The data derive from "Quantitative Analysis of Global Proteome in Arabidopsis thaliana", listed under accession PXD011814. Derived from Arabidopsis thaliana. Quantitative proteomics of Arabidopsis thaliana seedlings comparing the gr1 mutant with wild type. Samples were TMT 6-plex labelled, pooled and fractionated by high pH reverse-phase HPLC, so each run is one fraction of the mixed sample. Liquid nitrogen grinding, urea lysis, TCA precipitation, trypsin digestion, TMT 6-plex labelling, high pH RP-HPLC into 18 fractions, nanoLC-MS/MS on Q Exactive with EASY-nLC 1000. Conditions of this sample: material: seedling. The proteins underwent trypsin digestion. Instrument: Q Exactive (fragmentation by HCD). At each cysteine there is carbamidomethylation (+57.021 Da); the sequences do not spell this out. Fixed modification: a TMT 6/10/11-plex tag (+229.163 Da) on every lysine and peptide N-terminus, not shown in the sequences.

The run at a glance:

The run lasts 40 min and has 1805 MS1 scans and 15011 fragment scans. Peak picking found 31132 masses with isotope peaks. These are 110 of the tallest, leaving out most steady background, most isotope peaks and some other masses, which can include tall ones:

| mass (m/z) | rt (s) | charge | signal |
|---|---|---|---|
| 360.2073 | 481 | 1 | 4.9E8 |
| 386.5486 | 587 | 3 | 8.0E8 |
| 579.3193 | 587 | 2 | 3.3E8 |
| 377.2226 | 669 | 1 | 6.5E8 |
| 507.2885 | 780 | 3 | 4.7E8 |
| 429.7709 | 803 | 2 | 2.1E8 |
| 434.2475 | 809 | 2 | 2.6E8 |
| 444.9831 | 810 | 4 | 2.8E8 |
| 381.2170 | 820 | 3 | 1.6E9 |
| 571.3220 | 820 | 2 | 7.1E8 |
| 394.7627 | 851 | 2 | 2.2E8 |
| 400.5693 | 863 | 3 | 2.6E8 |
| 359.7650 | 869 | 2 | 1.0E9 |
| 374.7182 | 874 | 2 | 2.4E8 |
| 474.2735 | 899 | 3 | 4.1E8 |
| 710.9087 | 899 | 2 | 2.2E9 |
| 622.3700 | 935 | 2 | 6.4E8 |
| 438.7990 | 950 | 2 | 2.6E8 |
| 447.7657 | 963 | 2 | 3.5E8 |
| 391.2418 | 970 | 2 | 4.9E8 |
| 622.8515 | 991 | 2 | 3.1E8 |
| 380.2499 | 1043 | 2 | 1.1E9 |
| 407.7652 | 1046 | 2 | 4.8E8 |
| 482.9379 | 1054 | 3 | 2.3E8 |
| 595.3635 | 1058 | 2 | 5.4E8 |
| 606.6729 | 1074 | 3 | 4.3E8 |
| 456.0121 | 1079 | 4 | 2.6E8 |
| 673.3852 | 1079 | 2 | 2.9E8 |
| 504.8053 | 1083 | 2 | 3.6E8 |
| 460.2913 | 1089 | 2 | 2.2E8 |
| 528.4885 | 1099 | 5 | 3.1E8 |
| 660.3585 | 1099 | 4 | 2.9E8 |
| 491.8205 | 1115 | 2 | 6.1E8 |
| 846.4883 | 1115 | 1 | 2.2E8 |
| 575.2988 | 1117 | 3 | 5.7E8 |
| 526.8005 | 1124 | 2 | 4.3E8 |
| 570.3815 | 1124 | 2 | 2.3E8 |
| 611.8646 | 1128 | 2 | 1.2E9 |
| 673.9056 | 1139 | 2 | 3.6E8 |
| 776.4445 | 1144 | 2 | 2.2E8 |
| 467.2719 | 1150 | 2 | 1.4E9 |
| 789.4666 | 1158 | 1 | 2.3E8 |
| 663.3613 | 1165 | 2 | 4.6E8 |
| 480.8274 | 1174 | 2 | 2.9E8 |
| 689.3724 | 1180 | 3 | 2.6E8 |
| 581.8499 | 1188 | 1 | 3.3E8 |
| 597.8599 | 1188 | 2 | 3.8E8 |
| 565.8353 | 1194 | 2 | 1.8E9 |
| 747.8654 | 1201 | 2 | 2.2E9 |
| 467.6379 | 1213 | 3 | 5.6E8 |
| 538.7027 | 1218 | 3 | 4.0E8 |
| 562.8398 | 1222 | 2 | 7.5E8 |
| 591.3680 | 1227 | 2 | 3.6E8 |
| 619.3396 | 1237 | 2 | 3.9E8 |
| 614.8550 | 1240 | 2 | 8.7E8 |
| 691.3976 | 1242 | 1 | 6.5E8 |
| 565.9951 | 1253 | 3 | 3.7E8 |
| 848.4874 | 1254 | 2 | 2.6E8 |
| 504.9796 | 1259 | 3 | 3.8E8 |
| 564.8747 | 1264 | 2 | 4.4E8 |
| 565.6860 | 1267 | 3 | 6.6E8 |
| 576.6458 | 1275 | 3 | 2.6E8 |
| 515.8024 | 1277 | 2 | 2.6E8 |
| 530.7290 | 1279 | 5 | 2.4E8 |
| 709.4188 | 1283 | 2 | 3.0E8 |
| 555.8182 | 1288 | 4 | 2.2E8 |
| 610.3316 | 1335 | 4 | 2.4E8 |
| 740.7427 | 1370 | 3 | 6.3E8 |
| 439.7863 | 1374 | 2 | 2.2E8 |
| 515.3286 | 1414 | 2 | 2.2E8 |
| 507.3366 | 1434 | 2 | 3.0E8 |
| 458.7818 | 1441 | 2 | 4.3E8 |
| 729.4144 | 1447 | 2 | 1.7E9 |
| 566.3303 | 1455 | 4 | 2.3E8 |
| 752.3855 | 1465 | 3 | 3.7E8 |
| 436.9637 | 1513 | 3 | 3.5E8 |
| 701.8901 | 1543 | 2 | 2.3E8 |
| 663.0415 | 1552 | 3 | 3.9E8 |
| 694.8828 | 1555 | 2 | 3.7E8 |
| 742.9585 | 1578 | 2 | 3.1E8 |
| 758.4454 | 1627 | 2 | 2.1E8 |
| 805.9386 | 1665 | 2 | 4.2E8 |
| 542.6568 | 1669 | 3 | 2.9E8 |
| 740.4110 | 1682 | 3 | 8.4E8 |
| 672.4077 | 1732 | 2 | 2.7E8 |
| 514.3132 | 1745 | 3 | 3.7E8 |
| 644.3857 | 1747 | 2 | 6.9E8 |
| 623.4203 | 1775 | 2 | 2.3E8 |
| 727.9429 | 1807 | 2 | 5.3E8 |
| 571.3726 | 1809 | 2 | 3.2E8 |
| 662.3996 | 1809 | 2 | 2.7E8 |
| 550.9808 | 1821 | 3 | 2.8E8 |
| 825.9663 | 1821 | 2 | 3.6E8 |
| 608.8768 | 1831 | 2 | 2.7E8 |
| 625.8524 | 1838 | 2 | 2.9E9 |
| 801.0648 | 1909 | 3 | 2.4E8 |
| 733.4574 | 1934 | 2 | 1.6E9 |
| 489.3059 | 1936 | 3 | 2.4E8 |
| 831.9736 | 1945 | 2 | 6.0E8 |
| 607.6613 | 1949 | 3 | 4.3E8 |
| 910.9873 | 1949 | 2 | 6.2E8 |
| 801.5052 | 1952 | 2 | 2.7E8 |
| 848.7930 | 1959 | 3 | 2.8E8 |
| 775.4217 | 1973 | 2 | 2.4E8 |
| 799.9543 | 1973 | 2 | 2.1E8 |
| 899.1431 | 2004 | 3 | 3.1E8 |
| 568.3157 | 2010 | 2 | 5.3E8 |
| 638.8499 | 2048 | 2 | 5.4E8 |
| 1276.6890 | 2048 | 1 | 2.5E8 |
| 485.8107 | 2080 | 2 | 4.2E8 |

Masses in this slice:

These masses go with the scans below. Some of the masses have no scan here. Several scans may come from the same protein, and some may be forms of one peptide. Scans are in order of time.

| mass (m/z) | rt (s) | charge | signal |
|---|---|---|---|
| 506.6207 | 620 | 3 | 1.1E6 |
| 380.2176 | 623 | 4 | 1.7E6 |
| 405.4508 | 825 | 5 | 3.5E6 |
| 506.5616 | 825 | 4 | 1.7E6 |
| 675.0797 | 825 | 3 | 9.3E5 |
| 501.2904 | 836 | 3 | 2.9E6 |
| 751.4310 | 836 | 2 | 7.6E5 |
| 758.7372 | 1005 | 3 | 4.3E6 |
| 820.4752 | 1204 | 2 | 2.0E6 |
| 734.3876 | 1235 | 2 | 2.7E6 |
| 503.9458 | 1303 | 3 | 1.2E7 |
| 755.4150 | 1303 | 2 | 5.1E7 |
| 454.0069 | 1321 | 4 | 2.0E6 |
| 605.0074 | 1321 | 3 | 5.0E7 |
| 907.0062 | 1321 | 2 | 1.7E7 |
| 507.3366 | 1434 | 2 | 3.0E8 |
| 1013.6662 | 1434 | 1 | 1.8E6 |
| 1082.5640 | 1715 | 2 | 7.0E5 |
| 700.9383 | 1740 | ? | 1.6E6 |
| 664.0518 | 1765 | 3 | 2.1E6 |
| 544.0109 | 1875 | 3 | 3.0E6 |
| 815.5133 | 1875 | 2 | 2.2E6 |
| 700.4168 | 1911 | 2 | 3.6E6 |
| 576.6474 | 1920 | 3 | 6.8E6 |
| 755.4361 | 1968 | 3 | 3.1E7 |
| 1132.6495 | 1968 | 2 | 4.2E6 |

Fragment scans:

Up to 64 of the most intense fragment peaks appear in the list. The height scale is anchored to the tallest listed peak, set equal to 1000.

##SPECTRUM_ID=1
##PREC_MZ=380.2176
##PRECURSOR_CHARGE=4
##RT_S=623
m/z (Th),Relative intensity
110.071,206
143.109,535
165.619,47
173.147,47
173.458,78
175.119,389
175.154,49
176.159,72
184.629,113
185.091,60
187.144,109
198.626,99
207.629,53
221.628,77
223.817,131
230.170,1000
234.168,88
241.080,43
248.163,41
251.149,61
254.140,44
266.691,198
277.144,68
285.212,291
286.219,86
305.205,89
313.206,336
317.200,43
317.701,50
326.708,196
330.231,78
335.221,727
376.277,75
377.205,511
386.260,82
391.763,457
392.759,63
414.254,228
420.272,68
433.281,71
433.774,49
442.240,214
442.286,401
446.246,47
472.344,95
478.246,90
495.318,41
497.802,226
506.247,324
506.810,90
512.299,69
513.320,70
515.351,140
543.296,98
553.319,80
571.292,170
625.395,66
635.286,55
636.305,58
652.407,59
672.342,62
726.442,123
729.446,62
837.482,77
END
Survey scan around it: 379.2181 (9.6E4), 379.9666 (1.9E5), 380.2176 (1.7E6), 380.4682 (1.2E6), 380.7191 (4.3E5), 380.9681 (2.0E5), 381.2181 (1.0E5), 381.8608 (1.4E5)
Peak annotations: {"y1": 175.119, "y2²⁺": 266.691, "y3²⁺": 335.221, "y3³⁺": 223.817, "y4²⁺": 391.763, "y5²⁺": 442.286, "y6²⁺": 506.810, "b1": 377.205, "b2": 506.247, "b3": 635.286, "y2-NH3": 515.351, "y3-NH3": 652.407, "y3-NH3²⁺": 326.708, "y5-H2O²⁺": 433.281, "y5-NH3²⁺": 433.774, "y6-H2O²⁺": 497.802, "b3-CH4SO": 571.292, "b4-CH4SO": 672.342, "int. LH": 251.149, "immonium H": 110.071, "cleaved tag": 230.170}
Proposed peptides: {"M[+15.9949]EETLHKR": 0.99}

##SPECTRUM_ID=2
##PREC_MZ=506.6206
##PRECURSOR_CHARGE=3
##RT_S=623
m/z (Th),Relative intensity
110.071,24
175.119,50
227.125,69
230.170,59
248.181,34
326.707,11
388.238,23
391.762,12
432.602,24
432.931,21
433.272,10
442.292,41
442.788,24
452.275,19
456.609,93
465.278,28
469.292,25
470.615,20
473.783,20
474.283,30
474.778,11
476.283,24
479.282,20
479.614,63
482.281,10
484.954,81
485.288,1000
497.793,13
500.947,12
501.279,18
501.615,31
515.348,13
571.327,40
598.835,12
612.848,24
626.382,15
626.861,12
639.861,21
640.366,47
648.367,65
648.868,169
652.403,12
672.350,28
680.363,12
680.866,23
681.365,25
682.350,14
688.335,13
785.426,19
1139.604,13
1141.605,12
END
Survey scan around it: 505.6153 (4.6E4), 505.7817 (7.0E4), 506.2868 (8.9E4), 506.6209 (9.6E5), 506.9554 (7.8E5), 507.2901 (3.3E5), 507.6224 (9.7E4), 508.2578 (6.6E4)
The same neutral mass as scan 1, in a different charge state and at about the same time. Shared peaks include scan 1's y1, y4²⁺ and y5²⁺.
Peak annotations: {"y1": 175.119, "y4²⁺": 391.762, "y5²⁺": 442.292, "y7²⁺": 571.327, "y2-NH3": 515.348, "y3-NH3": 652.403, "y3-NH3²⁺": 326.707, "b5-CH4SO": 785.426, "prec-CH4SO³⁺": 485.288, "prec-NH3³⁺": 500.947, "immonium H": 110.071, "cleaved tag": 230.170, "prec-NH3³⁺ 13C": 501.279, "prec-NH3³⁺ 13C2": 501.615}
Proposed peptides: {"M[+15.9949]EETLHKR": 0.90}

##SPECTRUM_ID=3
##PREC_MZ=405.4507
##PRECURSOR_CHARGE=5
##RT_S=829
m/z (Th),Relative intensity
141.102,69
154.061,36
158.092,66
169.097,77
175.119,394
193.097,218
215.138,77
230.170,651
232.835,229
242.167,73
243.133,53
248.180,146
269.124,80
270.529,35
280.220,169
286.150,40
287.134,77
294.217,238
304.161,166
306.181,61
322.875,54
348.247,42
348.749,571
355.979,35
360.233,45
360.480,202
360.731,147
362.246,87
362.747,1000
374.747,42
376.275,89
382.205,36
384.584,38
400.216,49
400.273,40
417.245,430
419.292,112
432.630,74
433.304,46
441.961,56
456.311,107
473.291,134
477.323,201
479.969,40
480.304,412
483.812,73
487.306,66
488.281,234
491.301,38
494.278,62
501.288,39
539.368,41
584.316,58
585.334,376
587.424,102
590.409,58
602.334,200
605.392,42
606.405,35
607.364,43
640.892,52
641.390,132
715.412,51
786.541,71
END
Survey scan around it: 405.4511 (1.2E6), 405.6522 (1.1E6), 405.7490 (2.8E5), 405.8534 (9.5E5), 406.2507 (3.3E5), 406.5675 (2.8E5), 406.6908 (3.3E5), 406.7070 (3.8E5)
Peak annotations: {"y1": 175.119, "y2": 304.161, "y3": 417.245, "y4": 488.281, "y5": 585.334, "b1": 587.424, "b1²⁺": 294.217, "b2²⁺": 362.747, "b2³⁺": 242.167, "b3²⁺": 419.292, "b4²⁺": 483.812, "b4³⁺": 322.875, "b5³⁺": 441.961, "b6³⁺": 480.304, "y1-NH3": 158.092, "y2-H2O": 286.150, "y2-NH3": 287.134, "y3-NH3": 400.216, "int. PA-CO": 141.102, "int. PA": 169.097, "int. IE-CO": 215.138, "int. IE": 243.133, "int. KD": 473.291, "int. EK": 487.306, "int. EKD": 602.334, "cleaved tag": 230.170}
Proposed peptides: {"KHIEKDPALER": 0.99}

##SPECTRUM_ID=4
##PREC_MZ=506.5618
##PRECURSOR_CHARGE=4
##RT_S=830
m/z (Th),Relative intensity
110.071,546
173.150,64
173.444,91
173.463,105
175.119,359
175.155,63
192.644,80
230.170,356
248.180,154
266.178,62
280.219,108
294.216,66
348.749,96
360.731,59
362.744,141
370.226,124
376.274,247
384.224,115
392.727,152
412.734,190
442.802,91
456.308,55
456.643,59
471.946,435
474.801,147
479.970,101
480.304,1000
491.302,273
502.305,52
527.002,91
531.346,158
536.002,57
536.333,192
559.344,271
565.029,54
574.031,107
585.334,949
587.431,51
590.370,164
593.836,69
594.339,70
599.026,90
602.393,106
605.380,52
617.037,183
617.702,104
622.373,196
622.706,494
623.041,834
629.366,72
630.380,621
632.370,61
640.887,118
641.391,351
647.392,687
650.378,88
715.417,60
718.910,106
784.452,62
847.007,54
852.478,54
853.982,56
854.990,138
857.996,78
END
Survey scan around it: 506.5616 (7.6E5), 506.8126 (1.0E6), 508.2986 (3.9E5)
The same neutral mass as scan 3, at another charge and at about the same time. Recurring here: that scan's b1, b1²⁺, b2²⁺, b6³⁺, y1 and y5.
Peak annotations: {"y1": 175.119, "y5": 585.334, "y8²⁺": 593.836, "y9²⁺": 650.378, "y10²⁺": 718.910, "b1": 587.431, "b1²⁺": 294.216, "b2²⁺": 362.744, "b6³⁺": 480.304, "b8³⁺": 536.333, "b9³⁺": 574.031, "b10³⁺": 617.037, "b4-H2O²⁺": 474.801, "prec-NH3⁴⁺": 502.305, "int. IEKD": 715.417, "immonium H": 110.071, "cleaved tag": 230.170, "y8²⁺ 13C": 594.339}
Proposed peptides: {"KHIEKDPALER": 0.95}

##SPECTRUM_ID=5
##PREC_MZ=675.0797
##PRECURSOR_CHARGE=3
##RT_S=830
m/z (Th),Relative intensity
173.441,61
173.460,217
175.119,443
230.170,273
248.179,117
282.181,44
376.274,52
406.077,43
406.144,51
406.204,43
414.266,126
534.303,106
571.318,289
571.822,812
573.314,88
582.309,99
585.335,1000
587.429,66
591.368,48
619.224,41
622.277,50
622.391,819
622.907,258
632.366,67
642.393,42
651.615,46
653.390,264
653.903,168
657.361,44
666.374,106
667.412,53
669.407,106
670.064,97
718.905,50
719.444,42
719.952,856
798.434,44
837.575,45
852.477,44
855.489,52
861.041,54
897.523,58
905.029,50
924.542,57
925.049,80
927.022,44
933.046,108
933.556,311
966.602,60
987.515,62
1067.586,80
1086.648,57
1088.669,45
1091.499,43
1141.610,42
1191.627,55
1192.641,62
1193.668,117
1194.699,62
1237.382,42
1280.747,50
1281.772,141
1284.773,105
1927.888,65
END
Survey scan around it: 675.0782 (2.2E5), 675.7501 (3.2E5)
The same neutral mass as scan 3, at another charge and at about the same time. The peaks in common include that scan's b1, y1 and y5.
Peak annotations: {"y1": 175.119, "y5": 585.335, "y10²⁺": 718.905, "b1": 587.429, "b3": 837.575, "b4": 966.602, "b6²⁺": 719.952, "prec-NH3³⁺": 669.407, "int. PAL": 282.181, "cleaved tag": 230.170}
Proposed peptides: {"KHIEKDPALER": 0.95}

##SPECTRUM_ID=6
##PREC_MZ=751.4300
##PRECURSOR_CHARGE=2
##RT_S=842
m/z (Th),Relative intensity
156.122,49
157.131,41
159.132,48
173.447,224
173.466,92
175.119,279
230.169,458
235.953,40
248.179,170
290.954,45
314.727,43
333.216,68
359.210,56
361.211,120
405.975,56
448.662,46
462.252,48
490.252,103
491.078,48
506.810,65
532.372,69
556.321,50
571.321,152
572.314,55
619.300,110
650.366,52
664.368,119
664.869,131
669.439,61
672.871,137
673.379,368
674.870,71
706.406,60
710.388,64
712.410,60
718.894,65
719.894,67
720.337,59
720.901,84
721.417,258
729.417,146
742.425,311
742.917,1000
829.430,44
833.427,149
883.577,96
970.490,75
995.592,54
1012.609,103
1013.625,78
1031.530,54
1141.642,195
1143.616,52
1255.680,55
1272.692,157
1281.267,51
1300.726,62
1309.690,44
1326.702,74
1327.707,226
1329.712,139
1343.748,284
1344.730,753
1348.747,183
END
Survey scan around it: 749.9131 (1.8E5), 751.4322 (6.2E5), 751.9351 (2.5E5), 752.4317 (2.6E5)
Compared with scan 1, the neutral mass is about 16.00 Da lighter. Shared peaks include scan 1's y1 and y6²⁺. Shifted by that mass: scan 1's b1 to 361.211, b2 to 490.252, b3 to 619.300.
Peak annotations: {"y1": 175.119, "y2": 532.372, "y3": 669.439, "y5": 883.577, "y6": 1012.609, "y6²⁺": 506.810, "y7": 1141.642, "y7²⁺": 571.321, "b1": 361.211, "b2": 490.252, "b3": 619.300, "b4": 720.337, "b5": 833.427, "b6": 970.490, "b7²⁺": 664.368, "y6-NH3": 995.592, "a1": 333.216, "a2": 462.252, "prec-H2O²⁺": 742.425, "prec-NH3²⁺": 742.917, "cleaved tag": 230.169, "b7²⁺ 13C": 664.869}
Proposed peptides: {"MEETLHKR": 0.99}

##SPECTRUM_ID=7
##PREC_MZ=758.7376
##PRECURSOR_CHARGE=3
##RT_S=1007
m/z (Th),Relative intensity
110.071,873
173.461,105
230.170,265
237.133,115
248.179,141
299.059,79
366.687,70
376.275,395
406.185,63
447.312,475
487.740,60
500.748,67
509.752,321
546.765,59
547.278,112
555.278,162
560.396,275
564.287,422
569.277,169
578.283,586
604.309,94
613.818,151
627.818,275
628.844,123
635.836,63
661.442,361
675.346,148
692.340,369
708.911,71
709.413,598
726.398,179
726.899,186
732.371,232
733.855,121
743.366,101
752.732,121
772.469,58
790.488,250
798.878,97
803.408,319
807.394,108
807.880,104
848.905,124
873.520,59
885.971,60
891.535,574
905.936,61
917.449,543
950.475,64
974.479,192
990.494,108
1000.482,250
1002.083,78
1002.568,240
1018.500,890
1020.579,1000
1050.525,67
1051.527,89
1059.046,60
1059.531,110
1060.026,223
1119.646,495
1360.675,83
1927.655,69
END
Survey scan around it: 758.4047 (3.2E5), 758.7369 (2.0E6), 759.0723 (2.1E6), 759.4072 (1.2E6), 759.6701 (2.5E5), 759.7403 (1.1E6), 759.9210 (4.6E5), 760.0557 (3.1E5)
Peak annotations: {"y1": 376.275, "y2": 447.312, "y3": 560.396, "y4": 661.442, "y5": 790.488, "y6": 891.535, "y7": 1020.579, "y8": 1119.646, "b4": 604.309, "b5": 675.346, "b6": 732.371, "b7": 803.408, "b8": 917.449, "b9": 1018.500, "b10²⁺": 578.283, "b11²⁺": 627.818, "b12²⁺": 692.340, "y5-H2O": 772.469, "y6-H2O": 873.520, "y7-H2O": 1002.568, "b9-H2O": 1000.482, "b10-H2O²⁺": 569.277, "b13-H2O²⁺": 733.855, "b14-NH3²⁺": 798.878, "b15-H2O²⁺": 848.905, "b16-NH3²⁺": 905.936, "prec-H2O³⁺": 752.732, "int. HV": 237.133, "immonium H": 110.071, "cleaved tag": 230.170}
Proposed peptides: {"ESTGAGANTHVETETLAK": 0.99}

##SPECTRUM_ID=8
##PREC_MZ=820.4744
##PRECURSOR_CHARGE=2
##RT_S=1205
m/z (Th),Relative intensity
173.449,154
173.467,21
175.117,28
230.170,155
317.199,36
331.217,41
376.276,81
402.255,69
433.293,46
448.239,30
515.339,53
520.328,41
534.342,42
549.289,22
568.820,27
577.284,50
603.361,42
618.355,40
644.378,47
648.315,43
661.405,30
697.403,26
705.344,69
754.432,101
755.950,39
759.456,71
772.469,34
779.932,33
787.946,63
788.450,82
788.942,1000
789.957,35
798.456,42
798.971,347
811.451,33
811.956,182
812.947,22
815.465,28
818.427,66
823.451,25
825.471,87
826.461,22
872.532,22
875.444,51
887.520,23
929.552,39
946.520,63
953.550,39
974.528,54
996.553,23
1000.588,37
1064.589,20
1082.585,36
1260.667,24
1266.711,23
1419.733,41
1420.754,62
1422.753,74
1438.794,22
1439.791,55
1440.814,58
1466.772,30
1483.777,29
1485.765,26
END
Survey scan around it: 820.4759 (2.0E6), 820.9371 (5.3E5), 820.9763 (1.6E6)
Peak annotations: no ion series assigned
Proposed peptides: none found

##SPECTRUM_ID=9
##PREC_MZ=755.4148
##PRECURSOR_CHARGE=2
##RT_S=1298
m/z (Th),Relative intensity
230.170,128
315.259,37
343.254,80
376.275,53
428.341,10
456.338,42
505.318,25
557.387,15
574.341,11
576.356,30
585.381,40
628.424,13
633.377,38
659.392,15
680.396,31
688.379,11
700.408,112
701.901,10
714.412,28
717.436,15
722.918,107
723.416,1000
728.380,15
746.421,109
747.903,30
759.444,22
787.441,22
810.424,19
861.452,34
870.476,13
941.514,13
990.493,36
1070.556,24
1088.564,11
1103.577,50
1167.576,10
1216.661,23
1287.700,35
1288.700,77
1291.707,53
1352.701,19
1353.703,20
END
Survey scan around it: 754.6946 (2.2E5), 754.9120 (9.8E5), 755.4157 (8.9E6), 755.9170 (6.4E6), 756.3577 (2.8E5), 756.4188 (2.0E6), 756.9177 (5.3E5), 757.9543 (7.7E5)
Peak annotations: {"y1": 376.275, "y2": 505.318, "y3": 576.356, "y5": 810.424, "y8": 1167.576, "b1": 343.254, "b2": 456.338, "b3": 585.381, "b4": 700.408, "b5": 787.441, "y4-CH4SO": 659.392, "y5-CH4SO": 746.421, "y6-CH4SO": 861.452, "y7-CH4SO": 990.493, "y8-CH4SO": 1103.577, "b6-CH4SO": 870.476, "b7-CH4SO": 941.514, "b8-CH4SO": 1070.556, "a1": 315.259, "a2": 428.341, "a3": 557.387, "a5": 759.444, "prec-CH4SO²⁺": 723.416, "cleaved tag": 230.170}
Proposed peptides: {"LLEDSM[+15.9949]AEK": 0.99}

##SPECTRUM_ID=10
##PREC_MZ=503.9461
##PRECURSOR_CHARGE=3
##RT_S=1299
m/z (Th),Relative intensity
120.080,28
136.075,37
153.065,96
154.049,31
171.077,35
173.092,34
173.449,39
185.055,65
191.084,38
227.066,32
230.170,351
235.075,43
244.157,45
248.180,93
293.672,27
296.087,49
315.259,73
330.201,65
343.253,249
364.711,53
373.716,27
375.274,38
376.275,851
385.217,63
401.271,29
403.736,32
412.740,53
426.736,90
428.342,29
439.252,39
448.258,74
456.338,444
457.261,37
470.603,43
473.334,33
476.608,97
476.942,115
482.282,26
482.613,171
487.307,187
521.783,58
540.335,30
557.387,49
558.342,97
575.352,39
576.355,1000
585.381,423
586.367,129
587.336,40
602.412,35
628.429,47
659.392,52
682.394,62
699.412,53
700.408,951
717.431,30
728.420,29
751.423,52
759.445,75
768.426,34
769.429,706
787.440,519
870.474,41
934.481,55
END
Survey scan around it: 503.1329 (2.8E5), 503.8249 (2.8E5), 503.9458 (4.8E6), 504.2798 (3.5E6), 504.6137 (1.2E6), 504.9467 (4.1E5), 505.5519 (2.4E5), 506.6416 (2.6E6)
Same neutral mass as scan 9, in a different charge state and at about the same time. Recurring here: that scan's b1, b2, b3, b4, b5, y1 and y3.
Peak annotations: {"y1": 376.275, "y3": 576.355, "b1": 343.253, "b2": 456.338, "b3": 585.381, "b4": 700.408, "b5": 787.440, "b6": 934.481, "y2-H2O": 487.307, "y2-H2O²⁺": 244.157, "y3-H2O": 558.342, "y4-CH4SO": 659.392, "b4-H2O": 682.394, "b5-H2O": 769.429, "b6-CH4SO": 870.474, "a1": 315.259, "a2": 428.342, "a3": 557.387, "a5": 759.445, "prec-CH4SO³⁺": 482.613, "int. SM[+15.9949]": 235.075, "cleaved tag": 230.170}
Proposed peptides: {"LLEDSM[+15.9949]AEK": 0.99}

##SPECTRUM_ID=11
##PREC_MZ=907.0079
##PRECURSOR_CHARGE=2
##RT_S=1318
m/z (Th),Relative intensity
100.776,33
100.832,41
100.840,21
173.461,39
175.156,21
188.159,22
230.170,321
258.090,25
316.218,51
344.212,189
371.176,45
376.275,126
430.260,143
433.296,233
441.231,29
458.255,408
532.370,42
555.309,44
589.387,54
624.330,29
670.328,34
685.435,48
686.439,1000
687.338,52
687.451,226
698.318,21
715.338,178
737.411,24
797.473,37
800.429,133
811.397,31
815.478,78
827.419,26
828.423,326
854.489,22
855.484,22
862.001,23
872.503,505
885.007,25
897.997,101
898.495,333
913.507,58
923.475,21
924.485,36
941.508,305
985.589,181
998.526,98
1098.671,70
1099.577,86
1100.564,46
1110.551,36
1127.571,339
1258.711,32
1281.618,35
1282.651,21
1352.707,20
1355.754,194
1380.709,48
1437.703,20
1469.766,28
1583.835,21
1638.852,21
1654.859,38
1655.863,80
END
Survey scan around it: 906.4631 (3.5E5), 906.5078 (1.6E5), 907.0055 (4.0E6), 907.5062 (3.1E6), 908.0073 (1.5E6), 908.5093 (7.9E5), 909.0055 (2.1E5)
Peak annotations: {"y1": 376.275, "y2": 433.296, "y3": 532.370, "y4": 589.387, "y5": 686.439, "y6": 815.478, "y7": 872.503, "y8": 985.589, "y9": 1098.671, "y10": 1258.711, "y11": 1355.754, "b1": 344.212, "b2": 458.255, "b3": 555.309, "b4": 715.338, "b5": 828.423, "b6": 941.508, "b7": 998.526, "b8": 1127.571, "b11": 1380.709, "y6-H2O": 797.473, "y7-H2O": 854.489, "y7-NH3": 855.484, "b2-NH3": 441.231, "b4-NH3": 698.318, "b5-NH3": 811.397, "b6-NH3": 924.485, "b8-NH3": 1110.551, "a1": 316.218, "a2": 430.260, "a5": 800.429, "a6": 913.507, "a8": 1099.577, "prec-H2O²⁺": 897.997, "prec-NH3²⁺": 898.495, "int. PC": 258.090, "int. PCL": 371.176, "cleaved tag": 230.170}
Proposed peptides: {"NNPCLIGEPGVGK": 0.99}

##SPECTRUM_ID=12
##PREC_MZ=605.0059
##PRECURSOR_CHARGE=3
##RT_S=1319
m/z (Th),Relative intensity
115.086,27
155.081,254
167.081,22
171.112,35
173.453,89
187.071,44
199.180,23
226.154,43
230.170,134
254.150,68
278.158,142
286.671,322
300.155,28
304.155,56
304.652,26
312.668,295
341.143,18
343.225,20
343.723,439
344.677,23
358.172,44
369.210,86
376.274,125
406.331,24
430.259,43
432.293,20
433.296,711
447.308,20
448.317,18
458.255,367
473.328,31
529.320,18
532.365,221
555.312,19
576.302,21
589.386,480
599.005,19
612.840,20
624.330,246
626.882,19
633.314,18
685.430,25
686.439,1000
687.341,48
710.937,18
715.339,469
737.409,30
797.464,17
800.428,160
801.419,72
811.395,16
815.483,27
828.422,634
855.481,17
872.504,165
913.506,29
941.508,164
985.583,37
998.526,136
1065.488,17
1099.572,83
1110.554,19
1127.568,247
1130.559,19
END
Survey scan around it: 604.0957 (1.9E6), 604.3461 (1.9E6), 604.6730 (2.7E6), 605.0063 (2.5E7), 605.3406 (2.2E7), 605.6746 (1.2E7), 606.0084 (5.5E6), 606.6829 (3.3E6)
Same neutral mass as scan 11, at another charge and at about the same time. The peaks in common include scan 11's y1, y2, y3, y4, y5, y6, y7 and y8.
Peak annotations: {"y1": 376.274, "y2": 433.296, "y3": 532.365, "y4": 589.386, "y5": 686.439, "y5²⁺": 343.723, "y6": 815.483, "y7": 872.504, "y8": 985.583, "b2": 458.255, "b3": 555.312, "b4": 715.339, "b5": 828.422, "b6": 941.508, "b7": 998.526, "b8": 1127.568, "y6-H2O": 797.464, "y7-NH3": 855.481, "b5-NH3": 811.395, "b8-NH3": 1110.554, "a2": 430.259, "a4": 687.341, "a5": 800.428, "a6": 913.506, "a8": 1099.572, "prec-H2O³⁺": 599.005, "int. PG": 155.081, "int. IG": 171.112, "int. GE": 187.071, "int. PGV": 254.150, "int. IGE": 300.155, "int. GEPG": 341.143, "cleaved tag": 230.170}
Proposed peptides: {"NNPCLIGEPGVGK": 0.99}

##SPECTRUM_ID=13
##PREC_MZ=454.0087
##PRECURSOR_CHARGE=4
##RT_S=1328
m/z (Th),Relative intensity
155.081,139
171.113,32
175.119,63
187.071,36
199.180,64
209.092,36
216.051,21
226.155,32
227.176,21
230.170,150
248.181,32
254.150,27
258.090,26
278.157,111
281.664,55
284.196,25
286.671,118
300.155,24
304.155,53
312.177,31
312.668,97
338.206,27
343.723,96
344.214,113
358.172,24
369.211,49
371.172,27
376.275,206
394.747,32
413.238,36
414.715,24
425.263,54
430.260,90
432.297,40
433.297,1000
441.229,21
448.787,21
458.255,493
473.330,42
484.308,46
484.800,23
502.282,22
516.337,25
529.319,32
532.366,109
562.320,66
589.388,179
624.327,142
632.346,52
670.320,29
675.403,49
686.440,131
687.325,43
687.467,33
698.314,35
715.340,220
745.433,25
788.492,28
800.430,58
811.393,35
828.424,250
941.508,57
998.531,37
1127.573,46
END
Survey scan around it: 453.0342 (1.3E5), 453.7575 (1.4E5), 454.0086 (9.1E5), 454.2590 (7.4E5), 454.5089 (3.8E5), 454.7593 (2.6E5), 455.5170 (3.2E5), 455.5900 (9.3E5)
The same neutral mass as scan 11, in a different charge state and at about the same time. The peaks in common include that scan's b6, b7, b8, y1, y2, y3, y4 and y5.
Peak annotations: {"y1": 376.275, "y2": 433.297, "y3": 532.366, "y4": 589.388, "y5": 686.440, "y5²⁺": 343.723, "b1": 344.214, "b2": 458.255, "b4": 715.340, "b5": 828.424, "b6": 941.508, "b7": 998.531, "b8": 1127.573, "b2-NH3": 441.229, "b4-NH3": 698.314, "b5-NH3": 811.393, "a2": 430.260, "a5": 800.430, "int. PG": 155.081, "int. IG": 171.113, "int. GE": 187.071, "int. LI-CO": 199.180, "int. LI": 227.176, "int. PGV": 254.150, "int. PC": 258.090, "int. LIG": 284.196, "int. IGE": 300.155, "int. PCL": 371.172, "int. LIGE": 413.238, "int. PCLIGE": 670.320, "cleaved tag": 230.170}
Proposed peptides: {"NNPCLIGEPGVGK": 0.90}

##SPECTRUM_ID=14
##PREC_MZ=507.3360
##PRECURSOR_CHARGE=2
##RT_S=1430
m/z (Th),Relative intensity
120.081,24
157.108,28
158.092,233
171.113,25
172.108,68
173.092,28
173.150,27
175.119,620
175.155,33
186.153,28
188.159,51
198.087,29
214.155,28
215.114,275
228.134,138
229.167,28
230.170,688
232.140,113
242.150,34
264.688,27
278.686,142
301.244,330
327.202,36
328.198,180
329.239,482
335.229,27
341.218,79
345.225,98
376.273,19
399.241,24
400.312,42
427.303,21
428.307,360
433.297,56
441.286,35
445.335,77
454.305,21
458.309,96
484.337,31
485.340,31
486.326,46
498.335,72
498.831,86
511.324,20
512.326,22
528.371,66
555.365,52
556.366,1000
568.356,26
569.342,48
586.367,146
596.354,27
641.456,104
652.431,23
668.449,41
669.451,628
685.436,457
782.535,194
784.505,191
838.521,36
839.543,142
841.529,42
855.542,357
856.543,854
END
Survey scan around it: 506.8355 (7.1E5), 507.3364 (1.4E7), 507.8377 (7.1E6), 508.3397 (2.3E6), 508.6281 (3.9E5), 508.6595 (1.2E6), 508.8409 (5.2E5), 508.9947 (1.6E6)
Peak annotations: {"y1": 175.119, "y2": 232.140, "y3": 345.225, "y4": 458.309, "y5": 586.367, "y6": 685.436, "b1": 329.239, "b2": 428.307, "b3": 556.366, "b4": 669.451, "b5": 782.535, "y1-H2O": 157.108, "y1-NH3": 158.092, "y2-NH3": 215.114, "y3-NH3": 328.198, "y4-NH3": 441.286, "y5-NH3": 569.342, "a1": 301.244, "a2": 400.312, "a3": 528.371, "a4": 641.456, "prec-H2O²⁺": 498.335, "int. LG": 171.113, "int. QI-CO": 214.155, "int. VQ": 228.134, "int. QI": 242.150, "int. VQI": 341.218, "int. VQIL": 454.305, "cleaved tag": 230.170}
Proposed peptides: {"VVQILGR": 0.99}

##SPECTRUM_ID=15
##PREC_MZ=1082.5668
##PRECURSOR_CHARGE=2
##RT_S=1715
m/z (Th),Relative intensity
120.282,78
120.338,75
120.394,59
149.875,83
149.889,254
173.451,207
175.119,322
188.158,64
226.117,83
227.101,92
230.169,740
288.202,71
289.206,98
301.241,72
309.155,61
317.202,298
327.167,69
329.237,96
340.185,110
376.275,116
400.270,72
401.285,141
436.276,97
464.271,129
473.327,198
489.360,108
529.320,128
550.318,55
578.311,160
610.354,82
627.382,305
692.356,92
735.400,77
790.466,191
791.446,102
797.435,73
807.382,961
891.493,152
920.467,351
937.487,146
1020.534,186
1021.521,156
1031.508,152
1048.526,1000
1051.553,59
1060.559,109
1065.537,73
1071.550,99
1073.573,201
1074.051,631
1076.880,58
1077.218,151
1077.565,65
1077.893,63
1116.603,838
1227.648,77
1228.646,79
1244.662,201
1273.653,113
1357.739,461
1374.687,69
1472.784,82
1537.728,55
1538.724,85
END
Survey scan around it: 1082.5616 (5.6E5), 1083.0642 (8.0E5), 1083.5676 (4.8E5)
Peak annotations: {"y1": 175.119, "y2": 288.202, "y3": 401.285, "y5": 627.382, "y7": 891.493, "y9": 1116.603, "y10": 1244.662, "y11": 1357.739, "y12": 1472.784, "b1": 317.202, "b2": 464.271, "b3": 578.311, "b4": 692.356, "b5": 807.382, "b6": 920.467, "b7": 1048.526, "b10": 1374.687, "y5-NH3": 610.354, "a1": 289.206, "a2": 436.276, "a3": 550.318, "a7": 1020.534, "prec-NH3²⁺": 1074.051, "int. QP": 226.117, "int. PE": 227.101, "int. PQT-H2O": 309.155, "int. PQT": 327.167, "int. PEI": 340.185, "cleaved tag": 230.169}
Proposed peptides: {"SFNNDLQPQTYPEILR": 0.99}

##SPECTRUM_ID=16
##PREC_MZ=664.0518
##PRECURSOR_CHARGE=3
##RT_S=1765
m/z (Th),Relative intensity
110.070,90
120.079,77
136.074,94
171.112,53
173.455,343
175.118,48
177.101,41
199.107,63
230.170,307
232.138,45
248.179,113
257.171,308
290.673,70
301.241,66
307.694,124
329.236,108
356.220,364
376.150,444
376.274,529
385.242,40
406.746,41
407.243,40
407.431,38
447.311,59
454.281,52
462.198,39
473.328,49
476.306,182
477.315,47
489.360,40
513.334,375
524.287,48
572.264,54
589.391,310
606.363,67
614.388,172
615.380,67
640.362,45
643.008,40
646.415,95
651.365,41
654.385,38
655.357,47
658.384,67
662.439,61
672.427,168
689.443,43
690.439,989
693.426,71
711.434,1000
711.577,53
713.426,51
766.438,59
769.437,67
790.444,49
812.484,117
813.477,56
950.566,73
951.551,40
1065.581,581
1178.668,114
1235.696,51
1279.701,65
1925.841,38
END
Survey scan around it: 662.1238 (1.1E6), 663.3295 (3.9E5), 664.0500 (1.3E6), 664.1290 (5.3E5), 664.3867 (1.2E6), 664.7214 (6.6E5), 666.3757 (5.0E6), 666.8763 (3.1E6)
Peak annotations: {"y1": 376.274, "y2": 513.334, "y2²⁺": 257.171, "y3": 614.388, "y3²⁺": 307.694, "y4": 711.434, "y4²⁺": 356.220, "y5": 812.484, "y5²⁺": 406.746, "b1": 329.236, "b2": 476.306, "b3": 589.391, "b4": 690.439, "b6": 950.566, "b7": 1065.581, "b8": 1178.668, "b9": 1279.701, "y4-H2O": 693.426, "y6-H2O²⁺": 454.281, "b4-H2O": 672.427, "a1": 301.241, "a4": 662.439, "prec-NH3³⁺": 658.384, "int. TP-CO": 171.112, "int. TP": 199.107, "int. PYD": 376.150, "immonium H": 110.070, "immonium F": 120.079, "immonium Y": 136.074, "cleaved tag": 230.170}
Proposed peptides: {"VFLTPYDLTPTHK": 0.99}

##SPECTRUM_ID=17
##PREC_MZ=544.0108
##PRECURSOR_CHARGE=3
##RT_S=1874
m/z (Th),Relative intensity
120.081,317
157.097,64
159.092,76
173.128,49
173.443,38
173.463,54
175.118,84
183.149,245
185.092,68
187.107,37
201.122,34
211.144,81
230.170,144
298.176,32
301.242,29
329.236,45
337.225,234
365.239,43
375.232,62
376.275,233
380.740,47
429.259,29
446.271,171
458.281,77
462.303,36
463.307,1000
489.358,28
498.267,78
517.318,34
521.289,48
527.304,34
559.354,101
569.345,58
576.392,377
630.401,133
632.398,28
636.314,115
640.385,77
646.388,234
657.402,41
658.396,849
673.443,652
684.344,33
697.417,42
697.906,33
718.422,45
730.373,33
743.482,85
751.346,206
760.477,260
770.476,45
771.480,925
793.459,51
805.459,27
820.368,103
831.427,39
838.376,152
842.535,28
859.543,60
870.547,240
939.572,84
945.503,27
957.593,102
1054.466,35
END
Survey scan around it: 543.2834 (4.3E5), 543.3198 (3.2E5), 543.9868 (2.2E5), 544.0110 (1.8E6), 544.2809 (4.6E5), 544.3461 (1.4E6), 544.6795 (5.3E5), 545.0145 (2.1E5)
Peak annotations: {"y1": 376.275, "y2": 463.307, "y3": 576.392, "y4": 673.443, "y4²⁺": 337.225, "y5": 760.477, "y5²⁺": 380.740, "y6": 859.543, "b1": 329.236, "b2": 458.281, "b4": 658.396, "b5": 771.480, "b6": 870.547, "b3-H2O": 527.304, "b4-H2O": 640.385, "b7-H2O": 939.572, "a1": 301.242, "a3": 517.318, "a4": 630.401, "a5": 743.482, "int. SP-CO": 157.097, "int. SL-CO": 173.128, "int. PI-CO": 183.149, "int. SP": 185.092, "int. VS": 187.107, "int. SL": 201.122, "int. PI": 211.144, "int. SPI": 298.176, "cleaved tag": 230.170}
Proposed peptides: {"VESLLVSPISK": 0.99}

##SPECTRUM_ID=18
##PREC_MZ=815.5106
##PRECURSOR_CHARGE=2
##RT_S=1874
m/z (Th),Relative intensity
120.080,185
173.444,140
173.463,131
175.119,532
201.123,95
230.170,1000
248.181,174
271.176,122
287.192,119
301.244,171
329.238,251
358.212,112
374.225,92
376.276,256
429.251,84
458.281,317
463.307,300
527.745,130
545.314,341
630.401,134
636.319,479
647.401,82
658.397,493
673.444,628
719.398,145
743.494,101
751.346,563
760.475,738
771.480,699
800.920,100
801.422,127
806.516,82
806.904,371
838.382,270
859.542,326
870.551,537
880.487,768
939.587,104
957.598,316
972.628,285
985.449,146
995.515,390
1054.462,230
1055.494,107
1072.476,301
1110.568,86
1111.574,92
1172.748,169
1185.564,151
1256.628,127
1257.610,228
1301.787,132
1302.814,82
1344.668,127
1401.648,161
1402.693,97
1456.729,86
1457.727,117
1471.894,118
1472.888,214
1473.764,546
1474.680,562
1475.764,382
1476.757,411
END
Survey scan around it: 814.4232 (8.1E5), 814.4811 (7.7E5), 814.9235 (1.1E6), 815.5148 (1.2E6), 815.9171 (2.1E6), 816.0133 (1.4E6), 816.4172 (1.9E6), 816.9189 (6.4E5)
The same neutral mass as scan 17, in a different charge state and at about the same time. The peaks in common include scan 17's b4, b5, b6, y1, y2, y4, y5 and y6.
Peak annotations: {"y1": 376.276, "y2": 463.307, "y4": 673.444, "y5": 760.475, "y6": 859.542, "y7": 972.628, "y9": 1172.748, "y10": 1301.787, "b1": 329.238, "b2": 458.281, "b3": 545.314, "b4": 658.397, "b5": 771.480, "b6": 870.551, "a1": 301.244, "a4": 630.401, "cleaved tag": 230.170}
Proposed peptides: {"VESLLVSPISK": 0.99}

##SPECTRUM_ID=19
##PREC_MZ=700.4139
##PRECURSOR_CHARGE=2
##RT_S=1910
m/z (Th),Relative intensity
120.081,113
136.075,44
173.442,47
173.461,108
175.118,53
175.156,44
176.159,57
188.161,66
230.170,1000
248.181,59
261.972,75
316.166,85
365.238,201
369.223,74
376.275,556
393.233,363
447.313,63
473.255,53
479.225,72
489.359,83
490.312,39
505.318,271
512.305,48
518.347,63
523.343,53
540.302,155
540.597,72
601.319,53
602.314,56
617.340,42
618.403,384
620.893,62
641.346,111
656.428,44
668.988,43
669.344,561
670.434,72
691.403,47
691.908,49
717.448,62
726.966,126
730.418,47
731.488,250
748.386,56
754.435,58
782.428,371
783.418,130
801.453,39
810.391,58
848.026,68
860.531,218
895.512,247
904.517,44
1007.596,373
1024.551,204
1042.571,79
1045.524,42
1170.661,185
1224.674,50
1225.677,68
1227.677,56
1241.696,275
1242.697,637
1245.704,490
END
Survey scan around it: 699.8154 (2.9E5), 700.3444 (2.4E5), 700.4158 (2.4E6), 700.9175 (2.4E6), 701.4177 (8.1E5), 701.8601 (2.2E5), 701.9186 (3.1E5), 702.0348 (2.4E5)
Peak annotations: {"y1": 376.275, "y2": 505.318, "y3": 618.403, "y4": 731.488, "y5": 860.531, "y6": 1007.596, "b1": 393.233, "b2": 540.302, "b3": 669.344, "b4": 782.428, "b5": 895.512, "b6": 1024.551, "a1": 365.238, "a2": 512.305, "a3": 641.346, "a4": 754.435, "prec-H2O²⁺": 691.403, "prec-NH3²⁺": 691.908, "immonium F": 120.081, "immonium Y": 136.075, "cleaved tag": 230.170}
Proposed peptides: {"YFEILEK": 0.99}

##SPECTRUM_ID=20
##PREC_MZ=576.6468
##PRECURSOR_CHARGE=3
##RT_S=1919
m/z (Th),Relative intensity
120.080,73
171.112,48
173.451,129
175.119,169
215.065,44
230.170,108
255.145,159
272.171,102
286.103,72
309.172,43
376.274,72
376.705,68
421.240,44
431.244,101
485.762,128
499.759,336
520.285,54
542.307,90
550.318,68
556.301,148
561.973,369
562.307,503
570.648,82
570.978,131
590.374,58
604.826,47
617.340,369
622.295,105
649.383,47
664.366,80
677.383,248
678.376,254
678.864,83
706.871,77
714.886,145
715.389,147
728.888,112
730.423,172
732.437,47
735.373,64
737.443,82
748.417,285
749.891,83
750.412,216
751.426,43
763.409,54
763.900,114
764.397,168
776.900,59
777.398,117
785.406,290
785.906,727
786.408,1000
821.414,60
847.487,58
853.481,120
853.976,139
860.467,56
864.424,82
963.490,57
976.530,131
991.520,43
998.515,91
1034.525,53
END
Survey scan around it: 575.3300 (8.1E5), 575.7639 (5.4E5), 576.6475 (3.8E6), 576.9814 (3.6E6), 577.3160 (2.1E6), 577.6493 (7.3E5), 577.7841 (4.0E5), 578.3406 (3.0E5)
Peak annotations: {"y1": 175.119, "y2": 272.171, "y4": 520.285, "y5": 617.340, "y5²⁺": 309.172, "y6": 730.423, "b3": 431.244, "b5": 677.383, "b6": 748.417, "b7": 847.487, "b8": 998.515, "y2-NH3": 255.145, "y7-NH3": 864.424, "y8-NH3": 963.490, "y9-NH3": 1034.525, "a5": 649.383, "prec-H2O³⁺": 570.648, "prec-NH3³⁺": 570.978, "immonium F": 120.080, "cleaved tag": 230.170}
Proposed peptides: {"GSGFVAVEIPFTPR with a sodium ion in place of a proton (+21.982 Da) (unlocalised)": 0.90}

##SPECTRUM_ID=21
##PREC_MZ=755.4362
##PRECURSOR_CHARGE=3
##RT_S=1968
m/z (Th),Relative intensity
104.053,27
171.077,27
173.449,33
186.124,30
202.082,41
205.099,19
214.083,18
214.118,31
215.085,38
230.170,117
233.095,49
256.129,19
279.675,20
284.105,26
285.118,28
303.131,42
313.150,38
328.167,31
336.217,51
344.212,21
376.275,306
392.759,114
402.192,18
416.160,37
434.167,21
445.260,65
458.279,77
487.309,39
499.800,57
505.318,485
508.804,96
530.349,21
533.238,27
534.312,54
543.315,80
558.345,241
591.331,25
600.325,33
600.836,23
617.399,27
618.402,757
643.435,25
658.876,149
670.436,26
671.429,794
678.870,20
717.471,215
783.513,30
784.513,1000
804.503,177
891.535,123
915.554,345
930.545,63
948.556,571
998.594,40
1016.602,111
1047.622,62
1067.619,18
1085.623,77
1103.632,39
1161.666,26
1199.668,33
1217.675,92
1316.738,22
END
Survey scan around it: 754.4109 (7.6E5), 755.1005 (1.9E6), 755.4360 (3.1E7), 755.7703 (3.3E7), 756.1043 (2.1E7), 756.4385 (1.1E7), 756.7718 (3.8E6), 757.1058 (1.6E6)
Peak annotations: {"y1": 376.275, "y2": 505.318, "y3": 618.402, "y4": 717.471, "y5": 804.503, "y6": 891.535, "y7": 948.556, "y8": 1047.622, "y9": 1161.666, "b1": 344.212, "b2": 445.260, "b3": 558.345, "b4": 671.429, "b5": 784.513, "b6": 915.554, "b7": 1016.602, "b8": 1103.632, "b9": 1217.675, "b10": 1316.738, "y2-H2O": 487.309, "y7-H2O": 930.545, "b7-H2O": 998.594, "b8-H2O": 1085.623, "b9-H2O": 1199.668, "a3": 530.349, "a4": 643.435, "int. NV-CO": 186.124, "int. SN": 202.082, "int. MT-CO": 205.099, "int. NV": 214.118, "int. MT-H2O": 215.085, "int. MT": 233.095, "int. TSN-H2O": 285.118, "int. TSN": 303.131, "int. MTSN": 434.167, "immonium M": 104.053, "cleaved tag": 230.170}
Proposed peptides: {"NTLLIMTSNVGSSVIEK": 0.99}

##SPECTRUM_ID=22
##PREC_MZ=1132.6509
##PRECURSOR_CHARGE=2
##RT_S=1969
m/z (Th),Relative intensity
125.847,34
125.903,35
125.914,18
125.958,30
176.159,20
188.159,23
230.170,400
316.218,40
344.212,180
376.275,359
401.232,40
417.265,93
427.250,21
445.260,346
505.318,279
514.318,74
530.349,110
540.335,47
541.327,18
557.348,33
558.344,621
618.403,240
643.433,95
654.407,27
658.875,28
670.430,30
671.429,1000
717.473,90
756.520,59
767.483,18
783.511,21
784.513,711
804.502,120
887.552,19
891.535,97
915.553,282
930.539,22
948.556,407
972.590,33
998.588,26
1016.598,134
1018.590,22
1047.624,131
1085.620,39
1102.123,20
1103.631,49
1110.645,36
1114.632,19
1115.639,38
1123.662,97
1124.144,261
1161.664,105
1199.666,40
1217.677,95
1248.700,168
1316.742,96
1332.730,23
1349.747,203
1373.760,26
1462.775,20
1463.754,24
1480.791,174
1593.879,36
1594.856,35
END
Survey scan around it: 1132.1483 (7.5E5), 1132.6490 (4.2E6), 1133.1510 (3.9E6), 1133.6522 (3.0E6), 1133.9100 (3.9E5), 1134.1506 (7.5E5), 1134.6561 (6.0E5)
The same neutral mass as scan 21, at another charge and at about the same time. The peaks in common include that scan's y2, y3, y4, y5, y6, y7, y8 and y9.
Peak annotations: {"y1": 376.275, "y2": 505.318, "y3": 618.403, "y4": 717.473, "y5": 804.502, "y6": 891.535, "y7": 948.556, "y8": 1047.624, "y9": 1161.664, "y10": 1248.700, "y11": 1349.747, "y12": 1480.791, "y13": 1593.879, "b1": 344.212, "b2": 445.260, "b3": 558.344, "b4": 671.429, "b5": 784.513, "b6": 915.553, "b7": 1016.598, "b8": 1103.631, "b9": 1217.677, "b10": 1316.742, "b11": 1373.760, "y7-H2O": 930.539, "y11-NH3": 1332.730, "y12-H2O": 1462.775, "y12-NH3": 1463.754, "b2-H2O": 427.250, "b3-H2O": 540.335, "b4-NH3": 654.407, "b5-NH3": 767.483, "b7-H2O": 998.588, "b8-H2O": 1085.620, "b9-H2O": 1199.666, "a1": 316.218, "a2": 417.265, "a3": 530.349, "a4": 643.433, "a5": 756.520, "a6": 887.552, "prec-NH3²⁺": 1124.144, "cleaved tag": 230.170}
Proposed peptides: {"NTLLIMTSNVGSSVIEK": 0.99}

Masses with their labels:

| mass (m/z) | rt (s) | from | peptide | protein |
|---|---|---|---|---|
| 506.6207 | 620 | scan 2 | M[+15.9949]EETLHKR | CLPC1 |
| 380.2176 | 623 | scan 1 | M[+15.9949]EETLHKR | CLPC1 |
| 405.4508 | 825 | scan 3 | KHIEKDPALER | CLPC1 (or a close relative) |
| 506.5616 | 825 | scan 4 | KHIEKDPALER | CLPC1 (or a close relative) |
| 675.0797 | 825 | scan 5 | KHIEKDPALER | CLPC1 (or a close relative) |
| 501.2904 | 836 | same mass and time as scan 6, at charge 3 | MEETLHKR | CLPC1 |
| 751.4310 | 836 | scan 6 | MEETLHKR | CLPC1 |
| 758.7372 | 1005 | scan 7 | ESTGAGANTHVETETLAK | VPS26A (or a close relative) |
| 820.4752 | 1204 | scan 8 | unlabelled | - |
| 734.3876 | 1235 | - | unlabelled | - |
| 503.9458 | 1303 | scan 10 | LLEDSM[+15.9949]AEK | CLPC1 (or a close relative) |
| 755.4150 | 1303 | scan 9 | LLEDSM[+15.9949]AEK | CLPC1 (or a close relative) |
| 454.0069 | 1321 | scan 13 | NNPCLIGEPGVGK | CLPC1 (or a close relative) |
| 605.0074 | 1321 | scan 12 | NNPCLIGEPGVGK | CLPC1 (or a close relative) |
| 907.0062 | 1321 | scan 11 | NNPCLIGEPGVGK | CLPC1 (or a close relative) |
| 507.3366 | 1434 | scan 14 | VVQILGR | CLPC1 |
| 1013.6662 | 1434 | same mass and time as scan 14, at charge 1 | VVQILGR | CLPC1 |
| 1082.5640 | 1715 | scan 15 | SFNNDLQPQTYPEILR | At2g47250 (or a close relative) |
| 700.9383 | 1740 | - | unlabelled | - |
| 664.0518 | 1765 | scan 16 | VFLTPYDLTPTHK | VPS26A |
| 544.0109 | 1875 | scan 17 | VESLLVSPISK | At2g47250 (or a close relative) |
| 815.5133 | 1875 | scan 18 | VESLLVSPISK | At2g47250 (or a close relative) |
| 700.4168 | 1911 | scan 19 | YFEILEK | At2g47250 |
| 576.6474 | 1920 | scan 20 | GSGFVAVEIPFTPR with a sodium ion in place of a proton (+21.982 Da) (unlocalised) | CLPC1 (or a close relative) |
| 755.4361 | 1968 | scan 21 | NTLLIMTSNVGSSVIEK | CLPC1 (or a close relative) |
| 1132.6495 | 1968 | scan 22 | NTLLIMTSNVGSSVIEK | CLPC1 (or a close relative) |

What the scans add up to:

- Scans 1, 2, 3, 4, 5, 6, 9, 10, 11, 12, 13, 14, 20, 21 and 22: 7 peptides of Chaperone protein ClpC1, chloroplastic (CLPC1, Q9FI56). These scans cover residues 163-176, 286-292, 296-308, 416-426, 602-609, 751-767 and 875-883 of its 929 residues. 5 of the peptides could also come from a close relative.
- Scans 7 and 16: 2 peptides of Vacuolar protein sorting-associated protein 26A (VPS26A, Q9FJD0). These scans cover residues 215-232 and 250-262 of its 302 residues. 1 of the peptides could also come from a close relative.
- Scans 15, 17, 18 and 19: 3 peptides of Probable pre-mRNA-splicing factor ATP-dependent RNA helicase DEAH3 (At2g47250, O22899). These scans cover residues 55-61, 384-394 and 420-435 of its 729 residues. 2 of the peptides could also come from a close relative.